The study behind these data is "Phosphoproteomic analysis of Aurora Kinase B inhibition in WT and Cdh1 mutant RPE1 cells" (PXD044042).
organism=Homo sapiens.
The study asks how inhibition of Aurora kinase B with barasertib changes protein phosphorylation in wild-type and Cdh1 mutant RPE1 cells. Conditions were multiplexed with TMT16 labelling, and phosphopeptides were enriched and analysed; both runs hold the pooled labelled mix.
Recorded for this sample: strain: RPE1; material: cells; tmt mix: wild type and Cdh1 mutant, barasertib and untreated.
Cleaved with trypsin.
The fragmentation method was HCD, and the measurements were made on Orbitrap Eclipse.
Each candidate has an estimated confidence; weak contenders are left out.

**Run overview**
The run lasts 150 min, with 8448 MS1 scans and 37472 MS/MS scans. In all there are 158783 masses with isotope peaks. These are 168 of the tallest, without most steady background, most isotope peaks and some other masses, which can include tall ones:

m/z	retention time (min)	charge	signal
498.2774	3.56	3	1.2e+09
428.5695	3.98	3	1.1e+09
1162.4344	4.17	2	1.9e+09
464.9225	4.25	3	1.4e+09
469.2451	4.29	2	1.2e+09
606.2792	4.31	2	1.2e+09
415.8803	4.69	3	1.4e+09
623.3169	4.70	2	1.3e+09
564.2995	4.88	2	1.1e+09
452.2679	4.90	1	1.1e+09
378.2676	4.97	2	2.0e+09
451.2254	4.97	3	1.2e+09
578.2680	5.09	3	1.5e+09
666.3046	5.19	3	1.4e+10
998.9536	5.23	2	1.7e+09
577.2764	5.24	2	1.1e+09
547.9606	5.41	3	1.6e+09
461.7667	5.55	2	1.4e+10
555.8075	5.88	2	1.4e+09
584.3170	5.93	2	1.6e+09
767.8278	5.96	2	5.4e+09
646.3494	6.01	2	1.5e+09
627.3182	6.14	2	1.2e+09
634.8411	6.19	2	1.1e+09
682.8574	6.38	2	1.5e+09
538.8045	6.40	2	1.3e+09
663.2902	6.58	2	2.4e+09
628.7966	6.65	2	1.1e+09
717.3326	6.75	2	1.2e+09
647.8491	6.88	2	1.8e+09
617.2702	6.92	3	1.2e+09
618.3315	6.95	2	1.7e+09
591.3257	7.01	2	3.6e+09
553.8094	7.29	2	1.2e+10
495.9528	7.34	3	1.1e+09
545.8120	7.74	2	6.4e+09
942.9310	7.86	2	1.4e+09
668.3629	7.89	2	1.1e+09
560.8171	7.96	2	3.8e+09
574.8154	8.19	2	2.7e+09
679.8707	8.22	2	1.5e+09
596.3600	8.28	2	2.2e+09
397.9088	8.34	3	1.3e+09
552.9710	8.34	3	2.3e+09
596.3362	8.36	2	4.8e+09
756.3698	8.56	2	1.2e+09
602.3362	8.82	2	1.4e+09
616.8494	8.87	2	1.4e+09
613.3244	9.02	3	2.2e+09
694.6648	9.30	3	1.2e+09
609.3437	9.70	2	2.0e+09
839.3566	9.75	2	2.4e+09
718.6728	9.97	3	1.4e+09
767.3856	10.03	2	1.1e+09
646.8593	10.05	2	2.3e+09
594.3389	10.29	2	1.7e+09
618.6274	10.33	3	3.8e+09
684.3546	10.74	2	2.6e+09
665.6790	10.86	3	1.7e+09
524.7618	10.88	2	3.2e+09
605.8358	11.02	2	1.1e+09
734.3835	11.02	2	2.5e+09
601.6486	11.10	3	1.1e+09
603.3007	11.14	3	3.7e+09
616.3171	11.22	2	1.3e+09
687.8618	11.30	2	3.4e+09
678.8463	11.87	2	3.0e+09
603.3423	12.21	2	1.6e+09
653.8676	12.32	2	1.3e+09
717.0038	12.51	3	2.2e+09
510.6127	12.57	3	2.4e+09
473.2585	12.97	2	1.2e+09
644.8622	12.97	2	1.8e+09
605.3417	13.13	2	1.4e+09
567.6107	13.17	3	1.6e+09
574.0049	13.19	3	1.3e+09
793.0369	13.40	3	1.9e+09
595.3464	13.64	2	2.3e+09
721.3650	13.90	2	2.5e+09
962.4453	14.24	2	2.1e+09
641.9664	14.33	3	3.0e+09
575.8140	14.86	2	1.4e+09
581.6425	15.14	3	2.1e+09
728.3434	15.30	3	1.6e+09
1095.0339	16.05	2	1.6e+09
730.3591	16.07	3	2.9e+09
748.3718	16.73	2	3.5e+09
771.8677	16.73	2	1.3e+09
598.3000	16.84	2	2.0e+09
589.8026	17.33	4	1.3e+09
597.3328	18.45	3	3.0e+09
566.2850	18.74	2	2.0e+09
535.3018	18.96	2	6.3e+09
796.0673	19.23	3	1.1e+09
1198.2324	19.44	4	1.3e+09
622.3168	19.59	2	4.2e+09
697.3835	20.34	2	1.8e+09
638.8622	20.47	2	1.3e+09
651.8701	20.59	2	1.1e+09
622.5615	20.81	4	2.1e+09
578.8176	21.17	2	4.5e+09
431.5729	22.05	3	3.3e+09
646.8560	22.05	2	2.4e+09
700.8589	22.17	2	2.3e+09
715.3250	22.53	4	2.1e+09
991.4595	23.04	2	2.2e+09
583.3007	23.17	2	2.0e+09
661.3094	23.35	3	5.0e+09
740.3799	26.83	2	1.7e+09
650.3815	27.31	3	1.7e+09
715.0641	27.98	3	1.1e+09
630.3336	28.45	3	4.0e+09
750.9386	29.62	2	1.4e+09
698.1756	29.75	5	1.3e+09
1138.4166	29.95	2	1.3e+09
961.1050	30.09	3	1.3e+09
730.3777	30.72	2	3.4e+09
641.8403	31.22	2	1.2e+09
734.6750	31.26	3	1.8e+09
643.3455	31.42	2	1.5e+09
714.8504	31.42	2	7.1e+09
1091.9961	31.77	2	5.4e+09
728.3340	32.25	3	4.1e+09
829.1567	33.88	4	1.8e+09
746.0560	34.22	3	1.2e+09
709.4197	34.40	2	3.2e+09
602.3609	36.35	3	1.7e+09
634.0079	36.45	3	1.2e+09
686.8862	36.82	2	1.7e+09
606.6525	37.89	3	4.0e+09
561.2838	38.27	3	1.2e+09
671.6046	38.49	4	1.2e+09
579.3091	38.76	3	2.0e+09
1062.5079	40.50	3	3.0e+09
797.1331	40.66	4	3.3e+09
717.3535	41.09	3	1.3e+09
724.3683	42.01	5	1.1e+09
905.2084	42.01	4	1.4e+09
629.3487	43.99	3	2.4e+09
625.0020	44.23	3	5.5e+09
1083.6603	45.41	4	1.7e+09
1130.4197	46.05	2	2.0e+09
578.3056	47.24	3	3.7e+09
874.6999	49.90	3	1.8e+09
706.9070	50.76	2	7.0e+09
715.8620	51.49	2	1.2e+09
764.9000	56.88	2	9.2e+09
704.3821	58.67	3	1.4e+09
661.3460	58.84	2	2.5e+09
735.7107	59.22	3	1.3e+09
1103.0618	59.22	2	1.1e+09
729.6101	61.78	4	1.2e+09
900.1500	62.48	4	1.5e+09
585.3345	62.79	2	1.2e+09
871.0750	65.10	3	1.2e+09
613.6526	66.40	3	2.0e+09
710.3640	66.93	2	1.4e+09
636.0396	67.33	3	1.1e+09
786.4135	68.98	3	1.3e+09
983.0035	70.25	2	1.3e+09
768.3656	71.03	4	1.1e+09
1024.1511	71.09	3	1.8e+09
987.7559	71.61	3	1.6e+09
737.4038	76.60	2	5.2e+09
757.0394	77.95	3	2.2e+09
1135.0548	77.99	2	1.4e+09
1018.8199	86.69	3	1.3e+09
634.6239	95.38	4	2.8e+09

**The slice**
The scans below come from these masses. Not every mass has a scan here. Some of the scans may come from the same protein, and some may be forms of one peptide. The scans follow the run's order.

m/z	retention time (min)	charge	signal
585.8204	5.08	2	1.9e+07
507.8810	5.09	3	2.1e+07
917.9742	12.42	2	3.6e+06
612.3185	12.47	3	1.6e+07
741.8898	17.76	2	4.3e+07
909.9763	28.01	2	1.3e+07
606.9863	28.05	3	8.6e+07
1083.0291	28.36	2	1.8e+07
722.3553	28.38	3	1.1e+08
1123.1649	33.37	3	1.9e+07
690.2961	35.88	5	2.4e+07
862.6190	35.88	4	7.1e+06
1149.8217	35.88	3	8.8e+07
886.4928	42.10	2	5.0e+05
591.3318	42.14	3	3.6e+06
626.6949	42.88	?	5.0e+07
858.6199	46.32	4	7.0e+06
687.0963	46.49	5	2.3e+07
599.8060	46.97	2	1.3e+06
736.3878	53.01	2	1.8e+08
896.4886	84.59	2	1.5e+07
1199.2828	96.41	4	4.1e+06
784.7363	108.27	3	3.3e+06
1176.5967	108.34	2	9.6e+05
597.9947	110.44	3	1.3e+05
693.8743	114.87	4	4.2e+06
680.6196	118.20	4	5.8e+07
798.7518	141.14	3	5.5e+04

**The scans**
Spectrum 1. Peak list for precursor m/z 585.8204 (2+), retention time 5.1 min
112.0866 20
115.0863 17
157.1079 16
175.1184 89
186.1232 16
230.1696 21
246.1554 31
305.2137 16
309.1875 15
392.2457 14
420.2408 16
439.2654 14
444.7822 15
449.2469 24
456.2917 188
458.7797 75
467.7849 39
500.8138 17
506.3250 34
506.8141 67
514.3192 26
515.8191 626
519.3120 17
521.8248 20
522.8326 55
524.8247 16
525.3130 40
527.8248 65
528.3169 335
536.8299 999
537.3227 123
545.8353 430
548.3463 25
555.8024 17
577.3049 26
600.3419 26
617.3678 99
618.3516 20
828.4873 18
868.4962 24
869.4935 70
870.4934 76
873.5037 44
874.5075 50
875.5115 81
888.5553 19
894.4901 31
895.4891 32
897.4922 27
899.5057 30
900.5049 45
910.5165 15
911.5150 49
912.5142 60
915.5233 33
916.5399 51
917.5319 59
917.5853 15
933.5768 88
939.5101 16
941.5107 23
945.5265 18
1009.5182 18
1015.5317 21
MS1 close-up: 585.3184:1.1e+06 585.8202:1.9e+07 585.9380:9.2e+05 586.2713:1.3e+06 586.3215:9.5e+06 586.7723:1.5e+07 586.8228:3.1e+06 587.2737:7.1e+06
Peak labels: 175.1184 is y(1)+ +R; 246.1554 is y(2)+ +A; 456.2917 is y(4)+ +PL; 392.2457 is b(1)+ +[+304.2071]-S; 548.3463 is b(2)+ +R; 157.1079 is y(1)-H2O+; 439.2654 is y(4)-NH3+; 525.3130 is y(5)-H3PO4+; 617.3678 is b(3)-H3PO4+; 536.8299 is precursor-H3PO4++; 577.3049 is precursor-NH3++; 112.0866 is Imm-R-NH3; 305.2137 is whole tag
Possible sequences:
1. [+304.2071]-SRS[+79.9663]PLAR [0.99]
Source protein: F-box/WD repeat-containing protein 8 (FBXW8, Q8N3Y1)

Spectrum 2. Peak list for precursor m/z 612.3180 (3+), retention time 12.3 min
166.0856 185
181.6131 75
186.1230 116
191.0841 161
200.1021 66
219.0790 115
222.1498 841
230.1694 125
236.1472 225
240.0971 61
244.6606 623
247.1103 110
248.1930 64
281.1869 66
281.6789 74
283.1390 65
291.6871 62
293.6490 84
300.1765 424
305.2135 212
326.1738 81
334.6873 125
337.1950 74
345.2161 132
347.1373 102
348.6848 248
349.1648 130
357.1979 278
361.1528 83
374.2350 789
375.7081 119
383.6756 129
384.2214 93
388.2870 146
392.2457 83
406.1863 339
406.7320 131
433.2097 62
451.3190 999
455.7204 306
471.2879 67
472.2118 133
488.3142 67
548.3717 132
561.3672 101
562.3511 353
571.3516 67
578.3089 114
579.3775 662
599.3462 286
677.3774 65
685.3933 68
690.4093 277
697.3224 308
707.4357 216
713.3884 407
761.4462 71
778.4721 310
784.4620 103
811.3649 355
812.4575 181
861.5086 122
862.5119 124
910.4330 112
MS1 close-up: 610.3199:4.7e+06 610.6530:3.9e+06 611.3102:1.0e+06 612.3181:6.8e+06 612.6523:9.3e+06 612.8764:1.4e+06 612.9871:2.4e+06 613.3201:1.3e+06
Peak labels: 451.3190 is y(1)+ +K[+304.2071]; 579.3775 is y(2)+ +Q; 707.4357 is y(3)+ +Q; 778.4721 is y(4)+ +A; 472.2118 is b(1)+ +[+304.2071]-S[+79.9663]; 697.3224 is b(3)+ +PQ; 811.3649 is b(4)+ +N; 910.4330 is b(5)+ +V; 561.3672 is y(2)-H2O+; 562.3511 is y(2)-NH3+; 281.6789 is y(2)-NH3++; 690.4093 is y(3)-NH3+; 761.4462 is y(4)-NH3+; 861.5086 is y(5)-CH4SO+; 471.2879 is b(2)-H3PO4+; 599.3462 is b(3)-H3PO4+; 713.3884 is b(4)-H3PO4+; 812.4575 is b(5)-H3PO4+; 347.1373 is internal-M[+15.9949]AQ; 361.1528 is internal-NVM[+15.9949]; 305.2135 is whole tag; 862.5119 is y(5)-CH4SO+ M+1
Possible sequences:
1. [+304.2071]-S[+79.9663]PQNVM[+15.9949]AQQK[+304.2071] [0.99]
Source protein: UPF0606 protein KIAA1549L (KIAA1549L, Q6ZVL6)

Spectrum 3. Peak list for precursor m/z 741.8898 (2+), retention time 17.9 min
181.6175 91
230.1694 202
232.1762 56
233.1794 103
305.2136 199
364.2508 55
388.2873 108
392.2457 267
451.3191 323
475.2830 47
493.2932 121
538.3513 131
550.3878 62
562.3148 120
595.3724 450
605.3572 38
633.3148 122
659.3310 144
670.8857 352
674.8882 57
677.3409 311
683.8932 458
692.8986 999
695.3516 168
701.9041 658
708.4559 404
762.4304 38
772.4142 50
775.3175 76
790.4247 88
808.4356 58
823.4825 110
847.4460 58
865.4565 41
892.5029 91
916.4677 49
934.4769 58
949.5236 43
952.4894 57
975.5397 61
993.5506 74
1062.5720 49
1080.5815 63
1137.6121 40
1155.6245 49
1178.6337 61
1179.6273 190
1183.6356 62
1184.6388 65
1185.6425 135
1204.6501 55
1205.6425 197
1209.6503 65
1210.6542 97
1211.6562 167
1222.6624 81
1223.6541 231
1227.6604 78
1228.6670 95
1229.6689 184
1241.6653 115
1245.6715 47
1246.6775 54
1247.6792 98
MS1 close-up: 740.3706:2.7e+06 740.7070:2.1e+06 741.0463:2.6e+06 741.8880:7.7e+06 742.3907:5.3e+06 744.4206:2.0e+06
Peak labels: 451.3191 is y(1)+ +K[+304.2071]; 538.3513 is y(2)+ +S; 595.3724 is y(3)+ +G; 708.4559 is y(4)+ +I; 823.4825 is y(5)+ +D; 392.2457 is b(1)+ +[+304.2071]-S; 493.2932 is b(2)+ +T; 775.3175 is b(4)+ +S[+79.9663]D; 892.5029 is y(6)-H3PO4+; 993.5506 is y(7)-H3PO4+; 475.2830 is b(2)-H2O+; 562.3148 is b(3)-H3PO4+; 677.3409 is b(4)-H3PO4+; 790.4247 is b(5)-H3PO4+; 847.4460 is b(6)-H3PO4+; 934.4769 is b(7)-H3PO4+; 364.2508 is a(1)+; 692.8986 is precursor-H3PO4++; 305.2136 is whole tag
Possible sequences:
1. [+304.2071]-STS[+79.9663]DIGSK[+304.2071] [0.98]
Source protein: UPF0606 protein KIAA1549L (KIAA1549L, Q6ZVL6)

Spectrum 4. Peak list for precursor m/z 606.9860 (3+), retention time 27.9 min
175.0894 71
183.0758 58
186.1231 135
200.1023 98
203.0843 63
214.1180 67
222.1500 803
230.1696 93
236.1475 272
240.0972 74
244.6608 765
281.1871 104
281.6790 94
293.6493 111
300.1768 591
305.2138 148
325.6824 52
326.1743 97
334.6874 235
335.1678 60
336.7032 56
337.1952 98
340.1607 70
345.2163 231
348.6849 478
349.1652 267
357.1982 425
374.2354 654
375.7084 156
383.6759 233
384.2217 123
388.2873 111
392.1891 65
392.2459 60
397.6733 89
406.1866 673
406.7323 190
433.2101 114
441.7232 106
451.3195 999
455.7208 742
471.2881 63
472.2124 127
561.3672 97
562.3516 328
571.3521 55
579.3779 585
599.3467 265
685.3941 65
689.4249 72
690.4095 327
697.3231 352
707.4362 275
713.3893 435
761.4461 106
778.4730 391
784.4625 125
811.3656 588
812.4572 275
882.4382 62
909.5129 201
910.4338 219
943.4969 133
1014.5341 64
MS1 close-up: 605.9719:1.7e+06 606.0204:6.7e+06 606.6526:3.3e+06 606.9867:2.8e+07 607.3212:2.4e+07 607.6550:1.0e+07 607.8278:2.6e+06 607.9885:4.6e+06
Against scan 2, this peptide measures about 16.00 Da lighter. The peaks in common include that scan's b(1)+, b(3)+, b(4)+, b(5)+, y(1)+, y(2)+, y(3)+ and y(4)+.
Peak labels: 451.3195 is y(1)+ +K[+304.2071]; 579.3779 is y(2)+ +Q; 707.4362 is y(3)+ +Q; 778.4730 is y(4)+ +A; 909.5129 is y(5)+ +M; 472.2124 is b(1)+ +[+304.2071]-S[+79.9663]; 697.3231 is b(3)+ +PQ; 811.3656 is b(4)+ +N; 910.4338 is b(5)+ +V; 561.3672 is y(2)-H2O+; 562.3516 is y(2)-NH3+; 281.6790 is y(2)-NH3++; 689.4249 is y(3)-H2O+; 690.4095 is y(3)-NH3+; 761.4461 is y(4)-NH3+; 471.2881 is b(2)-H3PO4+; 599.3467 is b(3)-H3PO4+; 713.3893 is b(4)-H3PO4+; 812.4572 is b(5)-H3PO4+; 943.4969 is b(6)-H3PO4+; 1014.5341 is b(7)-H3PO4+; 882.4382 is a(5)+; 340.1607 is internal-PQN; 305.2138 is whole tag
Possible sequences:
1. [+304.2071]-S[+79.9663]PQNVMAQQK[+304.2071] [0.99]
Source protein: UPF0606 protein KIAA1549L (KIAA1549L, Q6ZVL6)

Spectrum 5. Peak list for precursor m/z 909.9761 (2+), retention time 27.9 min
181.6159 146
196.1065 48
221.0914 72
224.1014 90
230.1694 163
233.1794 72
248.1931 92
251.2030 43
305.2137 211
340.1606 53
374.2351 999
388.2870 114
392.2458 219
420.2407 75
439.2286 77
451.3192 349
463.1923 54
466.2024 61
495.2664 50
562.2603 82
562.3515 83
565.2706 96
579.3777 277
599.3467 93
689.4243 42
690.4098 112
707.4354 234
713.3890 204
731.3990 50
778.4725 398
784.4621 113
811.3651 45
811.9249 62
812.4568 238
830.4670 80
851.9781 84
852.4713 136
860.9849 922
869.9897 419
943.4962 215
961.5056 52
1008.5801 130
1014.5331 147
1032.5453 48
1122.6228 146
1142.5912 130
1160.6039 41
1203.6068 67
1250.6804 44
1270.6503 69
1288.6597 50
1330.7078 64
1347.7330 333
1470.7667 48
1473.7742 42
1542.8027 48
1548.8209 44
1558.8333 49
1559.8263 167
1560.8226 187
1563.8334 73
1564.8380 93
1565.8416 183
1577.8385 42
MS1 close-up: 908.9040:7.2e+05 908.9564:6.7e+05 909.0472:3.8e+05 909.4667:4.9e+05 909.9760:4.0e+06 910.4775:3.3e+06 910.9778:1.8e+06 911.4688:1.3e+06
The same neutral mass as scan 4, at another charge and at about the same time. The peaks in common include that scan's b(4)+, y(1)+, y(2)+, y(3)+ and y(4)+.
Peak labels: 451.3192 is y(1)+ +K[+304.2071]; 579.3777 is y(2)+ +Q; 707.4354 is y(3)+ +Q; 778.4725 is y(4)+ +A; 1008.5801 is y(6)+ +VM; 1122.6228 is y(7)+ +N; 1250.6804 is y(8)+ +Q; 1347.7330 is y(9)+ +P; 811.3651 is b(4)+; 562.3515 is y(2)-NH3+; 689.4243 is y(3)-H2O+; 690.4098 is y(3)-NH3+; 1330.7078 is y(9)-NH3+; 599.3467 is b(3)-H3PO4+; 713.3890 is b(4)-H3PO4+; 812.4568 is b(5)-H3PO4+; 943.4962 is b(6)-H3PO4+; 1014.5331 is b(7)-H3PO4+; 1142.5912 is b(8)-H3PO4+; 1270.6503 is b(9)-H3PO4+; 860.9849 is precursor-H3PO4++; 340.1606 is internal-PQN; 439.2286 is internal-PQNV; 305.2137 is whole tag
Possible sequences:
1. [+304.2071]-S[+79.9663]PQNVMAQQK[+304.2071] [0.99]
Source protein: UPF0606 protein KIAA1549L (KIAA1549L, Q6ZVL6)

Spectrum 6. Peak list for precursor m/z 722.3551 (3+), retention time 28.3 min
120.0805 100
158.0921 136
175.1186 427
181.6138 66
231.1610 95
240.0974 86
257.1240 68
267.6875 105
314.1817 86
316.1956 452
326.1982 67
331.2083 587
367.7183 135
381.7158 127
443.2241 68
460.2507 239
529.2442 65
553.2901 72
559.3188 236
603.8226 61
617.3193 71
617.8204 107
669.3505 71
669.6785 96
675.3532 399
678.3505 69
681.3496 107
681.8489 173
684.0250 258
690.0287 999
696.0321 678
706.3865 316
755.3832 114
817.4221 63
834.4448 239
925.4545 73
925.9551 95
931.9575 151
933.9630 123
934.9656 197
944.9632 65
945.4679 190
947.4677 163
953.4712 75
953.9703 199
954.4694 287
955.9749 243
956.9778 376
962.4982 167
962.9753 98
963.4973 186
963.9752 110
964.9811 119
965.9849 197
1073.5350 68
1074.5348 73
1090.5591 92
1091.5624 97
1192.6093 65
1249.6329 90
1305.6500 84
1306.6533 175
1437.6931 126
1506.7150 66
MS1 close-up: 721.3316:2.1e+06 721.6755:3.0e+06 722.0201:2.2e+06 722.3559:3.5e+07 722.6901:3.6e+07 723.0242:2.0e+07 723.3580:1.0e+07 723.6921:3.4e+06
Peak labels: 175.1186 is y(1)+ +R; 331.2083 is y(3)+ +GV; 460.2507 is y(4)+ +E; 559.3188 is y(5)+ +V; 706.3865 is y(6)+ +F; 834.4448 is y(7)+ +Q; 962.4982 is y(8)+ +Q; 1090.5591 is y(9)+ +Q; 1305.6500 is y(12)+ +GGT; 231.1610 is b(1)++ +[+304.2071]-R; 158.0921 is y(1)-NH3+; 314.1817 is y(3)-NH3+; 443.2241 is y(4)-NH3+; 817.4221 is y(7)-NH3+; 945.4679 is y(8)-NH3+; 1073.5350 is y(9)-NH3+; 316.1956 is b(3)-H3PO4++; 381.7158 is b(4)-H3PO4++; 529.2442 is b(7)-H2O++; 553.2901 is b(8)-H3PO4++; 617.3193 is b(9)-H3PO4++; 681.3496 is b(10)-H3PO4++; 120.0805 is Imm-F; 617.8204 is b(9)-H3PO4++ M+1; 681.8489 is b(10)-H3PO4++ M+1; 963.4973 is y(8)+ M+1; 1074.5348 is y(9)-NH3+ M+1; 1091.5624 is y(9)+ M+1
Possible sequences:
1. [+304.2071]-RTS[+79.9663]MGGTQQQFVEGVR [0.85]
2. [+304.2071]-RT[+79.9663]SMGGTQQQFVEGVR [0.10]
The fragments leave the site open.
Source protein: Catenin beta-1 (CTNNB1, P35222)

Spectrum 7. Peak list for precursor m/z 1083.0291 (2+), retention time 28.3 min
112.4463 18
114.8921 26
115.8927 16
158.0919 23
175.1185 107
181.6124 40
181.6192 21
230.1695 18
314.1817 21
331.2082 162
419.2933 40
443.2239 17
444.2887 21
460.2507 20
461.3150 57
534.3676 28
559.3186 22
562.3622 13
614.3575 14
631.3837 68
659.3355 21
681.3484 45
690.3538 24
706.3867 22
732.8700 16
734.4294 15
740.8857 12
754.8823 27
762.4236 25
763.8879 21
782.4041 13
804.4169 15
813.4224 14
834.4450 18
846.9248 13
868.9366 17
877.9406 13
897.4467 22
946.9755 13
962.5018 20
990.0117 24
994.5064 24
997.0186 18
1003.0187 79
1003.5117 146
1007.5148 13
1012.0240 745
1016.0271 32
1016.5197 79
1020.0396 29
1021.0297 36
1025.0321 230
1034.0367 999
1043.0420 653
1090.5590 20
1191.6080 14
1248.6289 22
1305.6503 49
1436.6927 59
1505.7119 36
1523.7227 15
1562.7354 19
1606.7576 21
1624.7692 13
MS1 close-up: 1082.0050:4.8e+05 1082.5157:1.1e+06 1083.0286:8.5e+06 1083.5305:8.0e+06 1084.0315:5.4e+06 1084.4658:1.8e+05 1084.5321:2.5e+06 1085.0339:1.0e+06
Same neutral mass as scan 6, in a different charge state and at about the same time. The peaks in common include that scan's y(3)+, y(4)+, y(5)+, y(6)+, y(7)+, y(8)+, y(9)+ and y(12)+.
Peak labels: 175.1185 is y(1)+ +R; 331.2082 is y(3)+ +GV; 460.2507 is y(4)+ +E; 559.3186 is y(5)+ +V; 706.3867 is y(6)+ +F; 834.4450 is y(7)+ +Q; 962.5018 is y(8)+ +Q; 1090.5590 is y(9)+ +Q; 1191.6080 is y(10)+ +T; 1248.6289 is y(11)+ +G; 1305.6503 is y(12)+ +G; 1436.6927 is y(13)+ +M; 461.3150 is b(1)+ +[+304.2071]-R; 562.3622 is b(2)+ +T; 158.0919 is y(1)-NH3+; 314.1817 is y(3)-NH3+; 443.2239 is y(4)-NH3+; 1505.7119 is y(14)-H3PO4+; 631.3837 is b(3)-H3PO4+; 762.4236 is b(4)-H3PO4+; 681.3484 is b(10)-H3PO4++; 754.8823 is b(11)-H3PO4++; 804.4169 is b(12)-H3PO4++; 868.9366 is b(13)-H3PO4++; 897.4467 is b(14)-H3PO4++; 946.9755 is b(15)-H3PO4++; 534.3676 is a(2)+; 1034.0367 is precursor-H3PO4++
Possible sequences:
1. [+304.2071]-RTS[+79.9663]MGGTQQQFVEGVR [0.95]
Source protein: Catenin beta-1 (CTNNB1, P35222)

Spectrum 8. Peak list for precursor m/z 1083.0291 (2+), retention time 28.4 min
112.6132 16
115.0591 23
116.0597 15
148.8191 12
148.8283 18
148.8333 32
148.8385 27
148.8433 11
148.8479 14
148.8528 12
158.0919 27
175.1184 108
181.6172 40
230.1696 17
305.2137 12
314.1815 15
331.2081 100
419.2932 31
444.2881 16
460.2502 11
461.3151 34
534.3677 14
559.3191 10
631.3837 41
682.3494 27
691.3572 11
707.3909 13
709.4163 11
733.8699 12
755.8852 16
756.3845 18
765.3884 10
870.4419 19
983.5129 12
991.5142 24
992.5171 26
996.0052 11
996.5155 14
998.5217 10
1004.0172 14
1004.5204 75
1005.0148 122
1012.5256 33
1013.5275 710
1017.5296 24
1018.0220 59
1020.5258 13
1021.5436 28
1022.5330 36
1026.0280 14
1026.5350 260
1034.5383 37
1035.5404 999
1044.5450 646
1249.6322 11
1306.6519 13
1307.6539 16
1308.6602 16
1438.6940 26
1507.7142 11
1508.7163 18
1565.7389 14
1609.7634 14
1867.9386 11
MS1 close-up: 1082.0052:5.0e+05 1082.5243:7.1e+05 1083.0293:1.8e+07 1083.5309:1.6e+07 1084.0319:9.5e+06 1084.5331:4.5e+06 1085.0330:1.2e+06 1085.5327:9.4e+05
Same precursor as scan 7 and at about the same time. Recurring here: that scan's b(1)+, y(1)+, y(3)+, y(4)+ and y(5)+.
Peak labels: 175.1184 is y(1)+ +R; 331.2081 is y(3)+ +GV; 460.2502 is y(4)+ +E; 559.3191 is y(5)+ +V; 461.3151 is b(1)+ +[+304.2071]-R; 158.0919 is y(1)-NH3+; 314.1815 is y(3)-NH3+; 631.3837 is b(3)-H3PO4+; 534.3677 is a(2)+; 305.2137 is whole tag
Possible sequences:
1. [+304.2071]-RTS[+79.9663]MGGTQQQFVEGVR [0.55]
2. [+304.2071]-RT[+79.9663]SMGGTQQQFVEGVR [0.25]
3. [+304.2071]-RTSMGGT[+79.9663]QQQFVEGVR [0.10]
The fragments leave the site open.
Source protein: Catenin beta-1 (CTNNB1, P35222)

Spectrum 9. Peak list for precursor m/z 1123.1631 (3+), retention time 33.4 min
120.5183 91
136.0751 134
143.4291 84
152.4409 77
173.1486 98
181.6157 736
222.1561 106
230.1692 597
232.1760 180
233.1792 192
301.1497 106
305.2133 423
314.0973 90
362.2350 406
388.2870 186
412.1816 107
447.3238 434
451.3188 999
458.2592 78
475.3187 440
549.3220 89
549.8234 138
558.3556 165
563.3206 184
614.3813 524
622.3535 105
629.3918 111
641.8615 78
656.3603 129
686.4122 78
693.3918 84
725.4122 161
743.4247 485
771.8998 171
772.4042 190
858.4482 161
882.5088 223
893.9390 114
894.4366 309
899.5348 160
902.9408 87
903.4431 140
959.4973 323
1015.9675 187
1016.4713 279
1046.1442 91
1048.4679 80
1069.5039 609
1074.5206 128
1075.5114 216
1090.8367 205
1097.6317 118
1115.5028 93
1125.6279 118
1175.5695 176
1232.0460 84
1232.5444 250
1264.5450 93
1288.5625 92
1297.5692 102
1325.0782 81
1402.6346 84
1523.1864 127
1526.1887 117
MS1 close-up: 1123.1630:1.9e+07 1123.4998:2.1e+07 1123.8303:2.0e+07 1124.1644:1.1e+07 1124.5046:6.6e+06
Peak labels: 451.3188 is y(1)+ +K[+304.2071]; 614.3813 is y(2)+ +Y; 743.4247 is y(3)+ +E; 858.4482 is y(4)+ +D; 959.4973 is y(5)+ +T; 1074.5206 is y(6)+ +D; 1175.5695 is y(7)+ +T; 362.2350 is b(1)+ +[+304.2071]-G; 475.3187 is b(2)+ +L; 622.3535 is b(3)+ +M[+15.9949]; 693.3918 is b(4)+ +A; 725.4122 is y(3)-H2O+; 1232.0460 is y(18)-H3PO4++; 558.3556 is b(3)-CH4SO+; 629.3918 is b(4)-CH4SO+; 686.4122 is b(5)-CH4SO+; 899.5348 is b(7)-CH4SO+; 1125.6279 is b(9)-CH4SO+; 447.3238 is a(2)+; 412.1816 is internal-PEGQ; 136.0751 is Imm-Y; 305.2133 is whole tag
Possible sequences:
1. [+304.2071]-GLM[+15.9949]AGGRPEGQYS[+79.9663]EDEDTDTDEYK[+304.2071] [0.60]
2. [+304.2071]-GLM[+15.9949]AGGRPEGQY[+79.9663]SEDEDTDTDEYK[+304.2071] [0.35]
The fragments leave the site open.
Source protein: Chaperone Ric-8A (RIC8A, Q9NPQ8)

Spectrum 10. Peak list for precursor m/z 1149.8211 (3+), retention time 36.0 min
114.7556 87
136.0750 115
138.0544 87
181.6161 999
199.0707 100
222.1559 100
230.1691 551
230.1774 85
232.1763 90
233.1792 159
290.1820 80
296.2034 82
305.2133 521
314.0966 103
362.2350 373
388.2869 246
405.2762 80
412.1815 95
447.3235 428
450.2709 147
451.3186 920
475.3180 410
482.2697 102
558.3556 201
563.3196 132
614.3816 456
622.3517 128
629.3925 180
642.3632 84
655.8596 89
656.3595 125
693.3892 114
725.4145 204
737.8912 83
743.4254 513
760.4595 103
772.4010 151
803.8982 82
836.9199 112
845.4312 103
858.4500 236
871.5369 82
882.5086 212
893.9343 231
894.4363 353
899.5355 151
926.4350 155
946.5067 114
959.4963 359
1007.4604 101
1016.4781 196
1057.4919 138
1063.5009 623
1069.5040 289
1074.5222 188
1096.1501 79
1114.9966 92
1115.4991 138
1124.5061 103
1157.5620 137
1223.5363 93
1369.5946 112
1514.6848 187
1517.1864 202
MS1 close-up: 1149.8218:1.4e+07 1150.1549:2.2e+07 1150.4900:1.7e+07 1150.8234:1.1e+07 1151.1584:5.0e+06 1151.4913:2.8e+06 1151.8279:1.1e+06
Peak labels: 451.3186 is y(1)+ +K[+304.2071]; 614.3816 is y(2)+ +Y; 743.4254 is y(3)+ +E; 858.4500 is y(4)+ +D; 959.4963 is y(5)+ +T; 1074.5222 is y(6)+ +D; 362.2350 is b(1)+ +[+304.2071]-G; 475.3180 is b(2)+ +L; 622.3517 is b(3)+ +M[+15.9949]; 693.3892 is b(4)+ +A; 482.2697 is b(7)++ +GGR; 725.4145 is y(3)-H2O+; 1057.4919 is y(6)-NH3+; 1157.5620 is y(7)-H3PO4+; 558.3556 is b(3)-CH4SO+; 629.3925 is b(4)-CH4SO+; 899.5355 is b(7)-CH4SO+; 946.5067 is b(7)-NH3+; 803.8982 is b(13)-H3PO4++; 447.3235 is a(2)+; 412.1815 is internal-PEGQ; 136.0750 is Imm-Y; 305.2133 is whole tag
Possible sequences:
1. [+304.2071]-GLM[+15.9949]AGGRPEGQYS[+79.9663]EDEDT[+79.9663]DTDEYK[+304.2071] [0.90]
2. [+304.2071]-GLM[+15.9949]AGGRPEGQY[+79.9663]SEDEDT[+79.9663]DTDEYK[+304.2071] [0.10]
The fragments leave the site open.
Source protein: Chaperone Ric-8A (RIC8A, Q9NPQ8)

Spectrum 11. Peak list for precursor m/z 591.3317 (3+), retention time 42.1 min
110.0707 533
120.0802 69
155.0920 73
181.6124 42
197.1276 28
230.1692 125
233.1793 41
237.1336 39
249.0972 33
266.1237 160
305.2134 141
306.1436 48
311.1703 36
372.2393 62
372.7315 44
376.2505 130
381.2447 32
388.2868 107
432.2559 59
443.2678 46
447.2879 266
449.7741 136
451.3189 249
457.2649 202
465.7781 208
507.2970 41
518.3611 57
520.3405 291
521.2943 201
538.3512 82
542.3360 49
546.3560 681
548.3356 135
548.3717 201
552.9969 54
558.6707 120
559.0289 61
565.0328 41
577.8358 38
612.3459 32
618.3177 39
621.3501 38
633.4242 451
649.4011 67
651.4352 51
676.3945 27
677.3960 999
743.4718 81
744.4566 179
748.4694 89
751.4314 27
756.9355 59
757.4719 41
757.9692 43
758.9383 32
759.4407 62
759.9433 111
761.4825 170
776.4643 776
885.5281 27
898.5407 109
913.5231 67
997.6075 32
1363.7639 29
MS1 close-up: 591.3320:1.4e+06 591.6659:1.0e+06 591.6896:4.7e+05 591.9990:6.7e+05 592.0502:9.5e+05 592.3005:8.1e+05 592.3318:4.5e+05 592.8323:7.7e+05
Peak labels: 451.3189 is y(1)+ +K[+304.2071]; 618.3177 is y(2)+ +S[+79.9663]; 376.2505 is b(1)+ +[+304.2071]-A; 447.2879 is b(2)+ +A; 546.3560 is b(3)+ +V; 677.3960 is b(4)+ +M; 776.4643 is b(5)+ +V; 913.5231 is b(6)+ +H; 457.2649 is b(6)++; 521.2943 is b(7)++ +Q; 577.8358 is b(8)++ +L; 520.3405 is y(2)-H3PO4+; 633.4242 is y(3)-H3PO4+; 761.4825 is y(4)-H3PO4+; 381.2447 is y(4)-H3PO4++; 898.5407 is y(5)-H3PO4+; 449.7741 is y(5)-H3PO4++; 997.6075 is y(6)-H3PO4+; 612.3459 is b(9)-H3PO4++; 518.3611 is a(3)+; 649.4011 is a(4)+; 748.4694 is a(5)+; 885.5281 is a(6)+; 558.6707 is precursor-H3PO4+++; 237.1336 is internal-VH; 266.1237 is internal-HQ; 110.0707 is Imm-H; 305.2134 is whole tag
Possible sequences:
1. [+304.2071]-AAVMVHQLS[+79.9663]K[+304.2071] [0.99]
Source protein: Catenin beta-1 (CTNNB1, P35222)

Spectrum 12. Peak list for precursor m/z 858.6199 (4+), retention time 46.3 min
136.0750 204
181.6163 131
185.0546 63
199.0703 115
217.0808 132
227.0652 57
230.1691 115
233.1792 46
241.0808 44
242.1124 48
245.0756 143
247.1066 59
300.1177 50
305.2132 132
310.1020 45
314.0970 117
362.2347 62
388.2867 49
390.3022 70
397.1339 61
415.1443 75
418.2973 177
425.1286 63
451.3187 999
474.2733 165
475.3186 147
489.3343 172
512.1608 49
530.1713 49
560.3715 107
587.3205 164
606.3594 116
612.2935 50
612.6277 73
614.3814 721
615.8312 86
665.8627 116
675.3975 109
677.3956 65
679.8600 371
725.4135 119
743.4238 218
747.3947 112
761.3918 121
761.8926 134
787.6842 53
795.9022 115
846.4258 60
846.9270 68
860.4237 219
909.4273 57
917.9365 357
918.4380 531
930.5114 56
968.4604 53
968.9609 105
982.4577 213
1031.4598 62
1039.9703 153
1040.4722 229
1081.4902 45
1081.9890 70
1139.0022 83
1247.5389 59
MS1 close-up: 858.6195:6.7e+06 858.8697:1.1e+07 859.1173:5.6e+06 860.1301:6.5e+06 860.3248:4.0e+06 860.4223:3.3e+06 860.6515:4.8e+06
Relative to scan 10, the neutral mass is about 15.99 Da lighter. The peaks in common include that scan's b(1)+, b(2)+, y(1)+, y(2)+ and y(3)+. Shifted by that mass, divided by the ion's charge: that scan's b(3)+ to 606.3594, b(4)+ to 677.3956, b(7)++ to 474.2733.
Peak labels: 451.3187 is y(1)+ +K[+304.2071]; 614.3814 is y(2)+ +Y; 743.4238 is y(3)+ +E; 362.2347 is b(1)+ +[+304.2071]-G; 475.3186 is b(2)+ +L; 606.3594 is b(3)+ +M; 677.3956 is b(4)+ +A; 474.2733 is b(7)++ +GGR; 587.3205 is b(9)++ +PE; 615.8312 is b(10)++ +G; 679.8600 is b(11)++ +Q; 761.3918 is b(12)++ +Y; 725.4135 is y(3)-H2O+; 930.5114 is b(7)-NH3+; 795.9022 is b(13)-H3PO4++; 860.4237 is b(14)-H3PO4++; 917.9365 is b(15)-H3PO4++; 982.4577 is b(16)-H3PO4++; 1039.9703 is b(17)-H3PO4++; 199.0703 is internal-DT-H2O; 217.0808 is internal-DT; 227.0652 is internal-ED-H2O; 245.0756 is internal-ED; 136.0750 is Imm-Y; 305.2132 is whole tag; 761.8926 is b(12)++ M+1; 918.4380 is b(15)-H3PO4++ M+1; 1040.4722 is b(17)-H3PO4++ M+1
Possible sequences:
1. [+304.2071]-GLMAGGRPEGQYS[+79.9663]EDEDTDT[+79.9663]DEYK[+304.2071] [0.55]
2. [+304.2071]-GLMAGGRPEGQYS[+79.9663]EDEDT[+79.9663]DTDEYK[+304.2071] [0.45]
The fragments leave the site open.
Source protein: Chaperone Ric-8A (RIC8A, Q9NPQ8)

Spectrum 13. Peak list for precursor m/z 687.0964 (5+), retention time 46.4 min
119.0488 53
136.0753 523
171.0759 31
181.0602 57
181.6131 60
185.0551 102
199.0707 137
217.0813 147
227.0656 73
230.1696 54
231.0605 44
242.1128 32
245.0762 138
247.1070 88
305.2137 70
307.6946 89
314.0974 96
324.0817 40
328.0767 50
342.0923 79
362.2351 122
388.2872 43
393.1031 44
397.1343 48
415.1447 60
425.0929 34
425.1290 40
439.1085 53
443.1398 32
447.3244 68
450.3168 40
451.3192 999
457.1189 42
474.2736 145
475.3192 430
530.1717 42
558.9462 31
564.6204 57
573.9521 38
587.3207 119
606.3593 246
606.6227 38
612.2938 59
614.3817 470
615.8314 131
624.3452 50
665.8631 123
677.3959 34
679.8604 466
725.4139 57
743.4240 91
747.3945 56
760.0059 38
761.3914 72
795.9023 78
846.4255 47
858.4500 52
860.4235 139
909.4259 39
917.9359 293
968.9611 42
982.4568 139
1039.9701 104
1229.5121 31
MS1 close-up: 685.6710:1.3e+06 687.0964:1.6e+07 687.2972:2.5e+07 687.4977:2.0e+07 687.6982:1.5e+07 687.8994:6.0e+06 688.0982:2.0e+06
Against scan 10, the neutral mass is about 16.00 Da lighter. Shared peaks include scan 10's b(1)+, b(2)+, y(1)+, y(2)+, y(3)+ and y(4)+. Shifted by that mass, divided by the ion's charge: that scan's b(3)+ to 606.3593, b(4)+ to 677.3959, b(7)++ to 474.2736.
Peak labels: 451.3192 is y(1)+ +K[+304.2071]; 614.3817 is y(2)+ +Y; 307.6946 is y(2)++; 743.4240 is y(3)+ +E; 858.4500 is y(4)+ +D; 362.2351 is b(1)+ +[+304.2071]-G; 475.3192 is b(2)+ +L; 606.3593 is b(3)+ +M; 677.3959 is b(4)+ +A; 474.2736 is b(7)++ +GGR; 587.3207 is b(9)++ +PE; 615.8314 is b(10)++ +G; 679.8604 is b(11)++ +Q; 761.3914 is b(12)++ +Y; 725.4139 is y(3)-H2O+; 795.9023 is b(13)-H3PO4++; 860.4235 is b(14)-H3PO4++; 917.9359 is b(15)-H3PO4++; 982.4568 is b(16)-H3PO4++; 1039.9701 is b(17)-H3PO4++; 447.3244 is a(2)+; 199.0707 is internal-DT-H2O; 217.0813 is internal-DT; 227.0656 is internal-ED-H2O; 245.0762 is internal-ED; 136.0753 is Imm-Y; 305.2137 is whole tag
Possible sequences:
1. [+304.2071]-GLMAGGRPEGQYS[+79.9663]EDEDT[+79.9663]DTDEYK[+304.2071] [0.50]
2. [+304.2071]-GLMAGGRPEGQYS[+79.9663]EDEDTDT[+79.9663]DEYK[+304.2071] [0.45]
The fragments leave the site open.
Source protein: Chaperone Ric-8A (RIC8A, Q9NPQ8)

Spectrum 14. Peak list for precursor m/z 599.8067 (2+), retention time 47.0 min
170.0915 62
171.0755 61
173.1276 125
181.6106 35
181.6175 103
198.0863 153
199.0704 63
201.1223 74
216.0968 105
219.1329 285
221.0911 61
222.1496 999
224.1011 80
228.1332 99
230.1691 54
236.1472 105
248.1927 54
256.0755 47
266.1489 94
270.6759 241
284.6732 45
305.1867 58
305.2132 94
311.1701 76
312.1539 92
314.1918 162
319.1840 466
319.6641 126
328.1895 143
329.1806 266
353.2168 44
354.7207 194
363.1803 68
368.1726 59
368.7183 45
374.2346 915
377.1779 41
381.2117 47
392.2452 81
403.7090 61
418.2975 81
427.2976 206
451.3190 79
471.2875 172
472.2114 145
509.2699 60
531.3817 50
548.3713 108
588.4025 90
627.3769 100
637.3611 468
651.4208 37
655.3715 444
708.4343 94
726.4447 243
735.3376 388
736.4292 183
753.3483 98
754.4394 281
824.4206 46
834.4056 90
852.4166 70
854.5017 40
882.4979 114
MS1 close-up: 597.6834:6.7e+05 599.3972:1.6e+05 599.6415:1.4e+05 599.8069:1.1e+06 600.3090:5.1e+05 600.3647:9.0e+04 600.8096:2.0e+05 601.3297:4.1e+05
Peak labels: 219.1329 is y(2)+ +SL; 472.2114 is b(1)+ +[+304.2071]-S[+79.9663]; 753.3483 is b(4)+ +PPS; 852.4166 is b(5)+ +V; 201.1223 is y(2)-H2O+; 329.1806 is y(3)-H2O+; 471.2875 is b(2)-H3PO4+; 655.3715 is b(4)-H3PO4+; 735.3376 is b(4)-H2O+; 754.4394 is b(5)-H3PO4+; 834.4056 is b(5)-H2O+; 882.4979 is b(6)-H3PO4+; 824.4206 is a(5)+; 381.2117 is internal-PPSV; 509.2699 is internal-PPSVQ; 305.2132 is whole tag
Possible sequences:
1. [+304.2071]-S[+79.9663]PPSVQSL [0.99]
Source protein: Histone-lysine N-methyltransferase EHMT2 (EHMT2, Q96KQ7)

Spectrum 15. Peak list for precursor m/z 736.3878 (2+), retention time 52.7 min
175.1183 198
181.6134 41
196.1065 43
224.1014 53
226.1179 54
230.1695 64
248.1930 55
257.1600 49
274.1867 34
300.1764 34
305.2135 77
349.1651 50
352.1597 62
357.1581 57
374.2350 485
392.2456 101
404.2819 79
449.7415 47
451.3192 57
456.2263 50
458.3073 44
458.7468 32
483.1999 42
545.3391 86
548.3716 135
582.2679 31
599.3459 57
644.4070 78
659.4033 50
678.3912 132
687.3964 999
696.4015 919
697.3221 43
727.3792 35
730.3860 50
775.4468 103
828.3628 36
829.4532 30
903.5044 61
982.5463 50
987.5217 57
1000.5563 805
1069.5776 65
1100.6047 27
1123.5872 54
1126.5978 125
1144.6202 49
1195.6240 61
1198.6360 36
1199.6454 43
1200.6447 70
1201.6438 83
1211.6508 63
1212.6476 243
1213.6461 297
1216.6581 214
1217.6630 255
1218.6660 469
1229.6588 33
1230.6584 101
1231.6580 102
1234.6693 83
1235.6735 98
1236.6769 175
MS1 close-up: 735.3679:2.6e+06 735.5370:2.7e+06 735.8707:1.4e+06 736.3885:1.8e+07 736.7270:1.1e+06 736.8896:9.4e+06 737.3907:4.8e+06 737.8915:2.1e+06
Peak labels: 175.1183 is y(1)+ +R; 274.1867 is y(2)+ +V; 458.3073 is y(4)+ +AI; 545.3391 is y(5)+ +S; 644.4070 is y(6)+ +V; 775.4468 is y(7)+ +M; 903.5044 is y(8)+ +Q; 1000.5563 is y(9)+ +P; 697.3221 is b(3)+ +[+304.2071]-S[+79.9663]PQ; 828.3628 is b(4)+ +M; 257.1600 is y(2)-NH3+; 982.5463 is y(9)-H2O+; 599.3459 is b(3)-H3PO4+; 730.3860 is b(4)-H3PO4+; 829.4532 is b(5)-H3PO4+; 987.5217 is b(7)-H3PO4+; 1100.6047 is b(8)-H3PO4+; 687.3964 is precursor-H3PO4++; 727.3792 is precursor-H2O++; 357.1581 is internal-PQM; 456.2263 is internal-PQMV; 305.2135 is whole tag
Possible sequences:
1. [+304.2071]-S[+79.9663]PQMVSAIVR [0.99]
Source protein: Catenin beta-1 (CTNNB1, P35222)

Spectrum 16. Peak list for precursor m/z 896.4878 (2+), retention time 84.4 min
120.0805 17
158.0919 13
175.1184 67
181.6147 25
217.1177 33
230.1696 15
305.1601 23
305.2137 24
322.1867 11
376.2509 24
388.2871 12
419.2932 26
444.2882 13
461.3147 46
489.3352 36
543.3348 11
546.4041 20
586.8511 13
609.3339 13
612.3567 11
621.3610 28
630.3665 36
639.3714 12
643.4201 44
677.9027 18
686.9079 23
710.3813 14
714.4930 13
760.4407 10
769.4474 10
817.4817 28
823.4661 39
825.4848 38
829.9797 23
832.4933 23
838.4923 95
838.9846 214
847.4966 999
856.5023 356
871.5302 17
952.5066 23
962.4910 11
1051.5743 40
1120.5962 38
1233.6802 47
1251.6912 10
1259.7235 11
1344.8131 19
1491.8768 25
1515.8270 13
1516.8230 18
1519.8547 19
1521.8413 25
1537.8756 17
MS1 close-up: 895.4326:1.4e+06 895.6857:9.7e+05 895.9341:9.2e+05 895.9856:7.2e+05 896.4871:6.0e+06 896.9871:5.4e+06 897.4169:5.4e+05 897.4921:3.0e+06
Peak labels: 175.1184 is y(1)+ +R; 322.1867 is y(2)+ +F; 609.3339 is y(5)+ +SSL; 710.3813 is y(6)+ +T; 823.4661 is y(7)+ +L; 952.5066 is y(8)+ +E; 1051.5743 is y(9)+ +V; 461.3147 is b(1)+ +[+304.2071]-R; 158.0919 is y(1)-NH3+; 305.1601 is y(2)-NH3+; 1120.5962 is y(10)-H3PO4+; 1233.6802 is y(11)-H3PO4+; 643.4201 is b(3)-H3PO4+; 871.5302 is b(5)-H3PO4+; 543.3348 is b(7)-H3PO4++; 586.8511 is b(8)-H3PO4++; 1259.7235 is b(9)-H3PO4+; 630.3665 is b(9)-H3PO4++; 686.9079 is b(10)-H3PO4++; 760.4407 is b(11)-H3PO4++; 546.4041 is a(2)+; 847.4966 is precursor-H3PO4++; 120.0805 is Imm-F; 305.2137 is whole tag
Possible sequences:
1. [+304.2071]-RLS[+79.9663]VELTSSLFR [0.99]
Source protein: Catenin beta-1 (CTNNB1, P35222)

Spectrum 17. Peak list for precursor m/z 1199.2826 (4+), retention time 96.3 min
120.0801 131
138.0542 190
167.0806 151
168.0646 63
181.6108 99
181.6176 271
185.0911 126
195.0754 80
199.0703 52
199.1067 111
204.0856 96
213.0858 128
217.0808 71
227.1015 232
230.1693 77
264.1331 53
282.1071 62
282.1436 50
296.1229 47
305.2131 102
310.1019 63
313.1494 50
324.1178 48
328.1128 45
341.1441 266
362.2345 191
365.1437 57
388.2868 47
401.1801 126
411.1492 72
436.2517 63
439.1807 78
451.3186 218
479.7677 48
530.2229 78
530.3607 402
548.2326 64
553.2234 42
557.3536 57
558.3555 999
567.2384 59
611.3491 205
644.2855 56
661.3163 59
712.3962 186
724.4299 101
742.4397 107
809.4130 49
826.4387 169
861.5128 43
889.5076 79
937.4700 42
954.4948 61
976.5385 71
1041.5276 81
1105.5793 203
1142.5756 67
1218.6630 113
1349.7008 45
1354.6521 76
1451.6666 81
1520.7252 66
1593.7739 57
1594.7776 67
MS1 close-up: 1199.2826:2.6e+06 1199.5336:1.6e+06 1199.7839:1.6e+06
Peak labels: 451.3186 is y(1)+ +K[+304.2071]; 611.3491 is y(2)+ +C[+57.0215]; 712.3962 is y(3)+ +T; 826.4387 is y(4)+ +N; 954.4948 is y(5)+ +Q; 1041.5276 is y(6)+ +S; 1142.5756 is y(7)+ +T; 1354.6521 is y(9)+ +PD; 362.2345 is b(1)+ +[+304.2071]-G; 558.3555 is b(3)+ +PV; 742.4397 is b(5)+ +PS; 889.5076 is b(6)+ +F; 976.5385 is b(7)+ +S; 1105.5793 is b(8)+ +E; 1218.6630 is b(9)+ +L; 1349.7008 is b(10)+ +M; 1593.7739 is b(12)+ +ED; 809.4130 is y(4)-NH3+; 937.4700 is y(5)-NH3+; 1520.7252 is y(11)-H3PO4+; 724.4299 is b(5)-H2O+; 530.3607 is a(3)+; 861.5128 is a(6)+; 167.0806 is internal-PS-H2O; 185.0911 is internal-PS; 199.0703 is internal-SE-H2O; 199.1067 is internal-PT; 213.0858 is internal-DP; 217.0808 is internal-SE; 227.1015 is internal-PE; 328.1128 is internal-DPD; 341.1441 is internal-PEN; 439.1807 is internal-PDPE; 548.2326 is internal-PSFSE; 553.2234 is internal-PDPEN; 567.2384 is internal-PENPE; 644.2855 is internal-PTTTNE; 661.3163 is internal-PSFSEL; 120.0801 is Imm-F; 305.2131 is whole tag; 1594.7776 is b(12)+ M+1
Possible sequences:
1. [+304.2071]-GPVPSFSELMEDPDPENPEPTTTNEC[+57.0215]PS[+79.9663]PDTSQNTC[+57.0215]K[+304.2071] isolated at M+1 [0.90]
Source protein: Inactive histone-lysine N-methyltransferase 2E (KMT2E, Q8IZD2)

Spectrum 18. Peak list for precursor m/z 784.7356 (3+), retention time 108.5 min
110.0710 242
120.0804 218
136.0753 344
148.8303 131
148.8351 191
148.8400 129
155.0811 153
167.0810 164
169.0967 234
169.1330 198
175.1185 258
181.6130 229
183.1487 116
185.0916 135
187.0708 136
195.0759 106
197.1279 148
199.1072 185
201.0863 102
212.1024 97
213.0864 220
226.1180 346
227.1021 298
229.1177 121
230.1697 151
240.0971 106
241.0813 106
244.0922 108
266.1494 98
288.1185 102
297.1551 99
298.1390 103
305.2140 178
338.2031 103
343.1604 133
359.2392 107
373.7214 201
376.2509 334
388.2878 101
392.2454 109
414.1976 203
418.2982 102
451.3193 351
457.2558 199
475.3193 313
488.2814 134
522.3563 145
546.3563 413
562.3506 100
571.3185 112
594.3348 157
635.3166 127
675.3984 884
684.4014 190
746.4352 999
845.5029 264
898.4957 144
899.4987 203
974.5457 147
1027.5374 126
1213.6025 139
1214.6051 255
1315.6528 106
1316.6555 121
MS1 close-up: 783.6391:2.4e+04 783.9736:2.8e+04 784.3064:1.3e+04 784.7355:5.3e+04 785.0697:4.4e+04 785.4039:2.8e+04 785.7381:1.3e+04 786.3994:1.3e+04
Peak labels: 175.1185 is y(1)+ +R; 359.2392 is y(3)+ +AL; 488.2814 is y(4)+ +E; 635.3166 is y(5)+ +M[+15.9949]; 376.2509 is b(1)+ +[+304.2071]-A; 475.3193 is b(2)+ +V; 546.3563 is b(3)+ +A; 675.3984 is b(4)+ +E; 746.4352 is b(5)+ +A; 845.5029 is b(6)+ +V; 974.5457 is b(7)+ +E; 571.3185 is y(5)-CH4SO+; 684.4014 is y(6)-CH4SO+; 898.4957 is y(8)-CH4SO+; 1027.5374 is y(9)-CH4SO+; 1213.6025 is y(11)-CH4SO+; 288.1185 is internal-ETG; 305.2140 is whole tag
Possible sequences:
1. [+304.2071]-AVAEAVETGEEDVIM[+15.9949]EALR [0.99]
Source protein: Chaperone Ric-8A (RIC8A, Q9NPQ8)

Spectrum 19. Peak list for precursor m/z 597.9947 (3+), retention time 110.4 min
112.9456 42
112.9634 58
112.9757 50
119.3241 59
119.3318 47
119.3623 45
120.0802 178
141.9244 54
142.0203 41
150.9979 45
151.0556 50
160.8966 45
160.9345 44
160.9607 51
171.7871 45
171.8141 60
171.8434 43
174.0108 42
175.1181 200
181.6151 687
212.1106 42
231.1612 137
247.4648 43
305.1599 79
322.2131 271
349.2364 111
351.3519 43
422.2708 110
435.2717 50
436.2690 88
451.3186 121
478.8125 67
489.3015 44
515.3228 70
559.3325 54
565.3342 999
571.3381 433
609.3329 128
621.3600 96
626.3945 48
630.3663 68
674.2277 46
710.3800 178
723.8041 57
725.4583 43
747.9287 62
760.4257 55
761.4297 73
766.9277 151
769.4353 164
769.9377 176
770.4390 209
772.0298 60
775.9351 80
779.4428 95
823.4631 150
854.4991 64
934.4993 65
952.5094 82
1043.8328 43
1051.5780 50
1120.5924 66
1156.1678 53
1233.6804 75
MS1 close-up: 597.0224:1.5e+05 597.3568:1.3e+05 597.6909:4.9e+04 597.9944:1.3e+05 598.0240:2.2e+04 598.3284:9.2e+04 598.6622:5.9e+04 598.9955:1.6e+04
Same neutral mass as scan 16, in a different charge state, but 26 min later. Shared peaks include that scan's y(1)+, y(5)+, y(6)+, y(7)+, y(8)+ and y(9)+.
Peak labels: 175.1181 is y(1)+ +R; 435.2717 is y(3)+ +LF; 609.3329 is y(5)+ +SS; 710.3800 is y(6)+ +T; 823.4631 is y(7)+ +L; 952.5094 is y(8)+ +E; 1051.5780 is y(9)+ +V; 231.1612 is b(1)++ +[+304.2071]-R; 305.1599 is y(2)-NH3+; 934.4993 is y(8)-H2O+; 1120.5924 is y(10)-H3PO4+; 1233.6804 is y(11)-H3PO4+; 322.2131 is b(3)-H3PO4++; 436.2690 is b(5)-H3PO4++; 630.3663 is b(9)-H3PO4++; 565.3342 is precursor-H3PO4+++; 120.0802 is Imm-F
Possible sequences:
1. [+304.2071]-RLS[+79.9663]VELTSSLFR [0.99]
Source protein: Catenin beta-1 (CTNNB1, P35222)

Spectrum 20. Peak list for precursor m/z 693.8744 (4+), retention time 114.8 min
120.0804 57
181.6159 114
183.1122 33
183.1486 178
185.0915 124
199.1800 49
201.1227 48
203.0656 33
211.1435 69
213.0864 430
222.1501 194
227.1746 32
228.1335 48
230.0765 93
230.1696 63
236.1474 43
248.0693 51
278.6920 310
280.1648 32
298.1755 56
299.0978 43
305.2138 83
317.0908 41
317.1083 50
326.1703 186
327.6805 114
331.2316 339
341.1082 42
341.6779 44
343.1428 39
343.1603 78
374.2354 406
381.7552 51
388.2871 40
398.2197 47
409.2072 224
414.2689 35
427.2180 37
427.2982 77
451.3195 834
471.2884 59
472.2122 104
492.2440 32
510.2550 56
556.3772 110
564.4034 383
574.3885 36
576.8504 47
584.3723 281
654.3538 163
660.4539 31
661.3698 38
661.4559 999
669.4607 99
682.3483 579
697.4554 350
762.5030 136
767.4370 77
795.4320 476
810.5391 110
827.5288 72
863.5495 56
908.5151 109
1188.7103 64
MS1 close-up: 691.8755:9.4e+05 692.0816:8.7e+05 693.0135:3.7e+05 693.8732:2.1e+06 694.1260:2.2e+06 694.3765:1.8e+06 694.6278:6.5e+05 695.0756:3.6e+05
Peak labels: 451.3195 is y(1)+ +K[+304.2071]; 564.4034 is y(2)+ +L; 661.4559 is y(3)+ +P; 331.2316 is y(3)++; 762.5030 is y(4)+ +T; 381.7552 is y(4)++; 863.5495 is y(5)+ +T; 1188.7103 is y(8)+ +PDL; 472.2122 is b(1)+ +[+304.2071]-S[+79.9663]; 682.3483 is b(3)+ +PL; 795.4320 is b(4)+ +L; 908.5151 is b(5)+ +L; 471.2884 is b(2)-H3PO4+; 584.3723 is b(3)-H3PO4+; 697.4554 is b(4)-H3PO4+; 810.5391 is b(5)-H3PO4+; 654.3538 is a(3)+; 767.4370 is a(4)+; 183.1122 is internal-SL-H2O; 183.1486 is internal-PL-CO; 185.0915 is internal-PD-CO; 199.1800 is internal-LL-CO; 201.1227 is internal-SL; 203.0656 is internal-DS; 211.1435 is internal-PL; 213.0864 is internal-PD; 227.1746 is internal-LL; 228.1335 is internal-LN; 230.0765 is internal-ND; 248.0693 is internal-SC[+57.0215]; 280.1648 is internal-SLP-H2O; 298.1755 is internal-SLP; 299.0978 is internal-NDS-H2O; 317.1083 is internal-NDS; 326.1703 is internal-LPD; 343.1603 is internal-LND; 427.2180 is internal-PDLT; 305.2138 is whole tag
Possible sequences:
1. [+304.2071]-S[+79.9663]PLLLNDSC[+57.0215]SLPDLTTPLK[+304.2071] [0.99]
Source protein: Inactive histone-lysine N-methyltransferase 2E (KMT2E, Q8IZD2)

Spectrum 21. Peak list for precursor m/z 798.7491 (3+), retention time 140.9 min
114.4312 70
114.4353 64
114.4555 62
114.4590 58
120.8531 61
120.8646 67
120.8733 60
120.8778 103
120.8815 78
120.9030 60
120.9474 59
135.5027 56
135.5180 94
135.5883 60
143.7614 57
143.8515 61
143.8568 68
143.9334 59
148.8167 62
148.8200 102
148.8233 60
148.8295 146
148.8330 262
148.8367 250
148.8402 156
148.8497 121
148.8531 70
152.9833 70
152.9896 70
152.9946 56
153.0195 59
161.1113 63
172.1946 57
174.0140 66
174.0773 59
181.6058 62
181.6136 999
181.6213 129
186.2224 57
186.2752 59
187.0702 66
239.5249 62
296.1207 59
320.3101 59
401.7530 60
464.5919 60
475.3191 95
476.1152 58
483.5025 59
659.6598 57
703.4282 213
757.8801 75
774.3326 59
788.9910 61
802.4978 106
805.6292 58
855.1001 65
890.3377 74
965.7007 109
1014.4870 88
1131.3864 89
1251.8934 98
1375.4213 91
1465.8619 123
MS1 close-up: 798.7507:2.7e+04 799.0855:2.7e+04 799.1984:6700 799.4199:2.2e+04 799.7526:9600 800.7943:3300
Peak labels: nothing assigned
Possible sequences: not identified

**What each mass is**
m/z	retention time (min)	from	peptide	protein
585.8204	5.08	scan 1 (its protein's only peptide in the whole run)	[+304.2071]-SRS[+79.9663]PLAR	FBXW8 (rests on one peptide)
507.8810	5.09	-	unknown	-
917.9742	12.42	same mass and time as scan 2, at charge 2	[+304.2071]-S[+79.9663]PQNVM[+15.9949]AQQK[+304.2071]	KIAA1549L
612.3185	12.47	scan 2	[+304.2071]-S[+79.9663]PQNVM[+15.9949]AQQK[+304.2071]	KIAA1549L
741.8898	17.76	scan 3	[+304.2071]-STS[+79.9663]DIGSK[+304.2071]	KIAA1549L
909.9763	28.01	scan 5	[+304.2071]-S[+79.9663]PQNVMAQQK[+304.2071]	KIAA1549L
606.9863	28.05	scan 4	[+304.2071]-S[+79.9663]PQNVMAQQK[+304.2071]	KIAA1549L
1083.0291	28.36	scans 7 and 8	[+304.2071]-RTS[+79.9663]MGGTQQQFVEGVR	CTNNB1
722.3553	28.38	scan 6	[+304.2071]-RTS[+79.9663]MGGTQQQFVEGVR (site uncertain)	CTNNB1
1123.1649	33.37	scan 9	[+304.2071]-GLM[+15.9949]AGGRPEGQYS[+79.9663]EDEDTDTDEYK[+304.2071] (site uncertain)	RIC8A
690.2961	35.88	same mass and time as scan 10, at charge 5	[+304.2071]-GLM[+15.9949]AGGRPEGQYS[+79.9663]EDEDT[+79.9663]DTDEYK[+304.2071] (site uncertain)	RIC8A
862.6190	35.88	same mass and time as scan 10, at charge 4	[+304.2071]-GLM[+15.9949]AGGRPEGQYS[+79.9663]EDEDT[+79.9663]DTDEYK[+304.2071] (site uncertain)	RIC8A
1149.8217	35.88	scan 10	[+304.2071]-GLM[+15.9949]AGGRPEGQYS[+79.9663]EDEDT[+79.9663]DTDEYK[+304.2071] (site uncertain)	RIC8A
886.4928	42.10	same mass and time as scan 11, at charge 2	[+304.2071]-AAVMVHQLS[+79.9663]K[+304.2071]	CTNNB1
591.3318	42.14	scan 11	[+304.2071]-AAVMVHQLS[+79.9663]K[+304.2071]	CTNNB1
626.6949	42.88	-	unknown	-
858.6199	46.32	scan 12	[+304.2071]-GLMAGGRPEGQYS[+79.9663]EDEDTDT[+79.9663]DEYK[+304.2071] (site uncertain)	RIC8A
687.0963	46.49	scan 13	[+304.2071]-GLMAGGRPEGQYS[+79.9663]EDEDT[+79.9663]DTDEYK[+304.2071] (site uncertain)	RIC8A
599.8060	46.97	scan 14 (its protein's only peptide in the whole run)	[+304.2071]-S[+79.9663]PPSVQSL	EHMT2 (rests on one peptide)
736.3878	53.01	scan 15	[+304.2071]-S[+79.9663]PQMVSAIVR	CTNNB1
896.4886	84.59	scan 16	[+304.2071]-RLS[+79.9663]VELTSSLFR	CTNNB1
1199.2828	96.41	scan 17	[+304.2071]-GPVPSFSELMEDPDPENPEPTTTNEC[+57.0215]PS[+79.9663]PDTSQNTC[+57.0215]K[+304.2071] isolated at M+1	KMT2E
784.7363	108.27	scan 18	[+304.2071]-AVAEAVETGEEDVIM[+15.9949]EALR	RIC8A
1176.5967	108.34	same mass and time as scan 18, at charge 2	[+304.2071]-AVAEAVETGEEDVIM[+15.9949]EALR	RIC8A
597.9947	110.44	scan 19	[+304.2071]-RLS[+79.9663]VELTSSLFR	CTNNB1
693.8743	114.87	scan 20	[+304.2071]-S[+79.9663]PLLLNDSC[+57.0215]SLPDLTTPLK[+304.2071]	KMT2E
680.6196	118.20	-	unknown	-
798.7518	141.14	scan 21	unknown	-

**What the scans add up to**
- Scans 2, 3, 4 and 5: 2 peptides of UPF0606 protein KIAA1549L (KIAA1549L, Q6ZVL6). These scans cover residues 1310-1319 and 1657-1664 of its 1849 residues.
- Scans 6, 7, 8, 11, 15, 16 and 19: 4 peptides of Catenin beta-1 (CTNNB1, P35222). These scans cover residues 171-180, 191-200, 550-565 and 673-684 of its 781 residues.
- Scans 9, 10, 12, 13 and 18: 2 peptides of Chaperone Ric-8A (RIC8A, Q9NPQ8). These scans cover residues 5-23 and 424-447 of its 531 residues.
- Scans 17 and 20: 2 peptides of Inactive histone-lysine N-methyltransferase 2E (KMT2E, Q8IZD2). These scans cover residues 854-872 and 1313-1349 of its 1858 residues.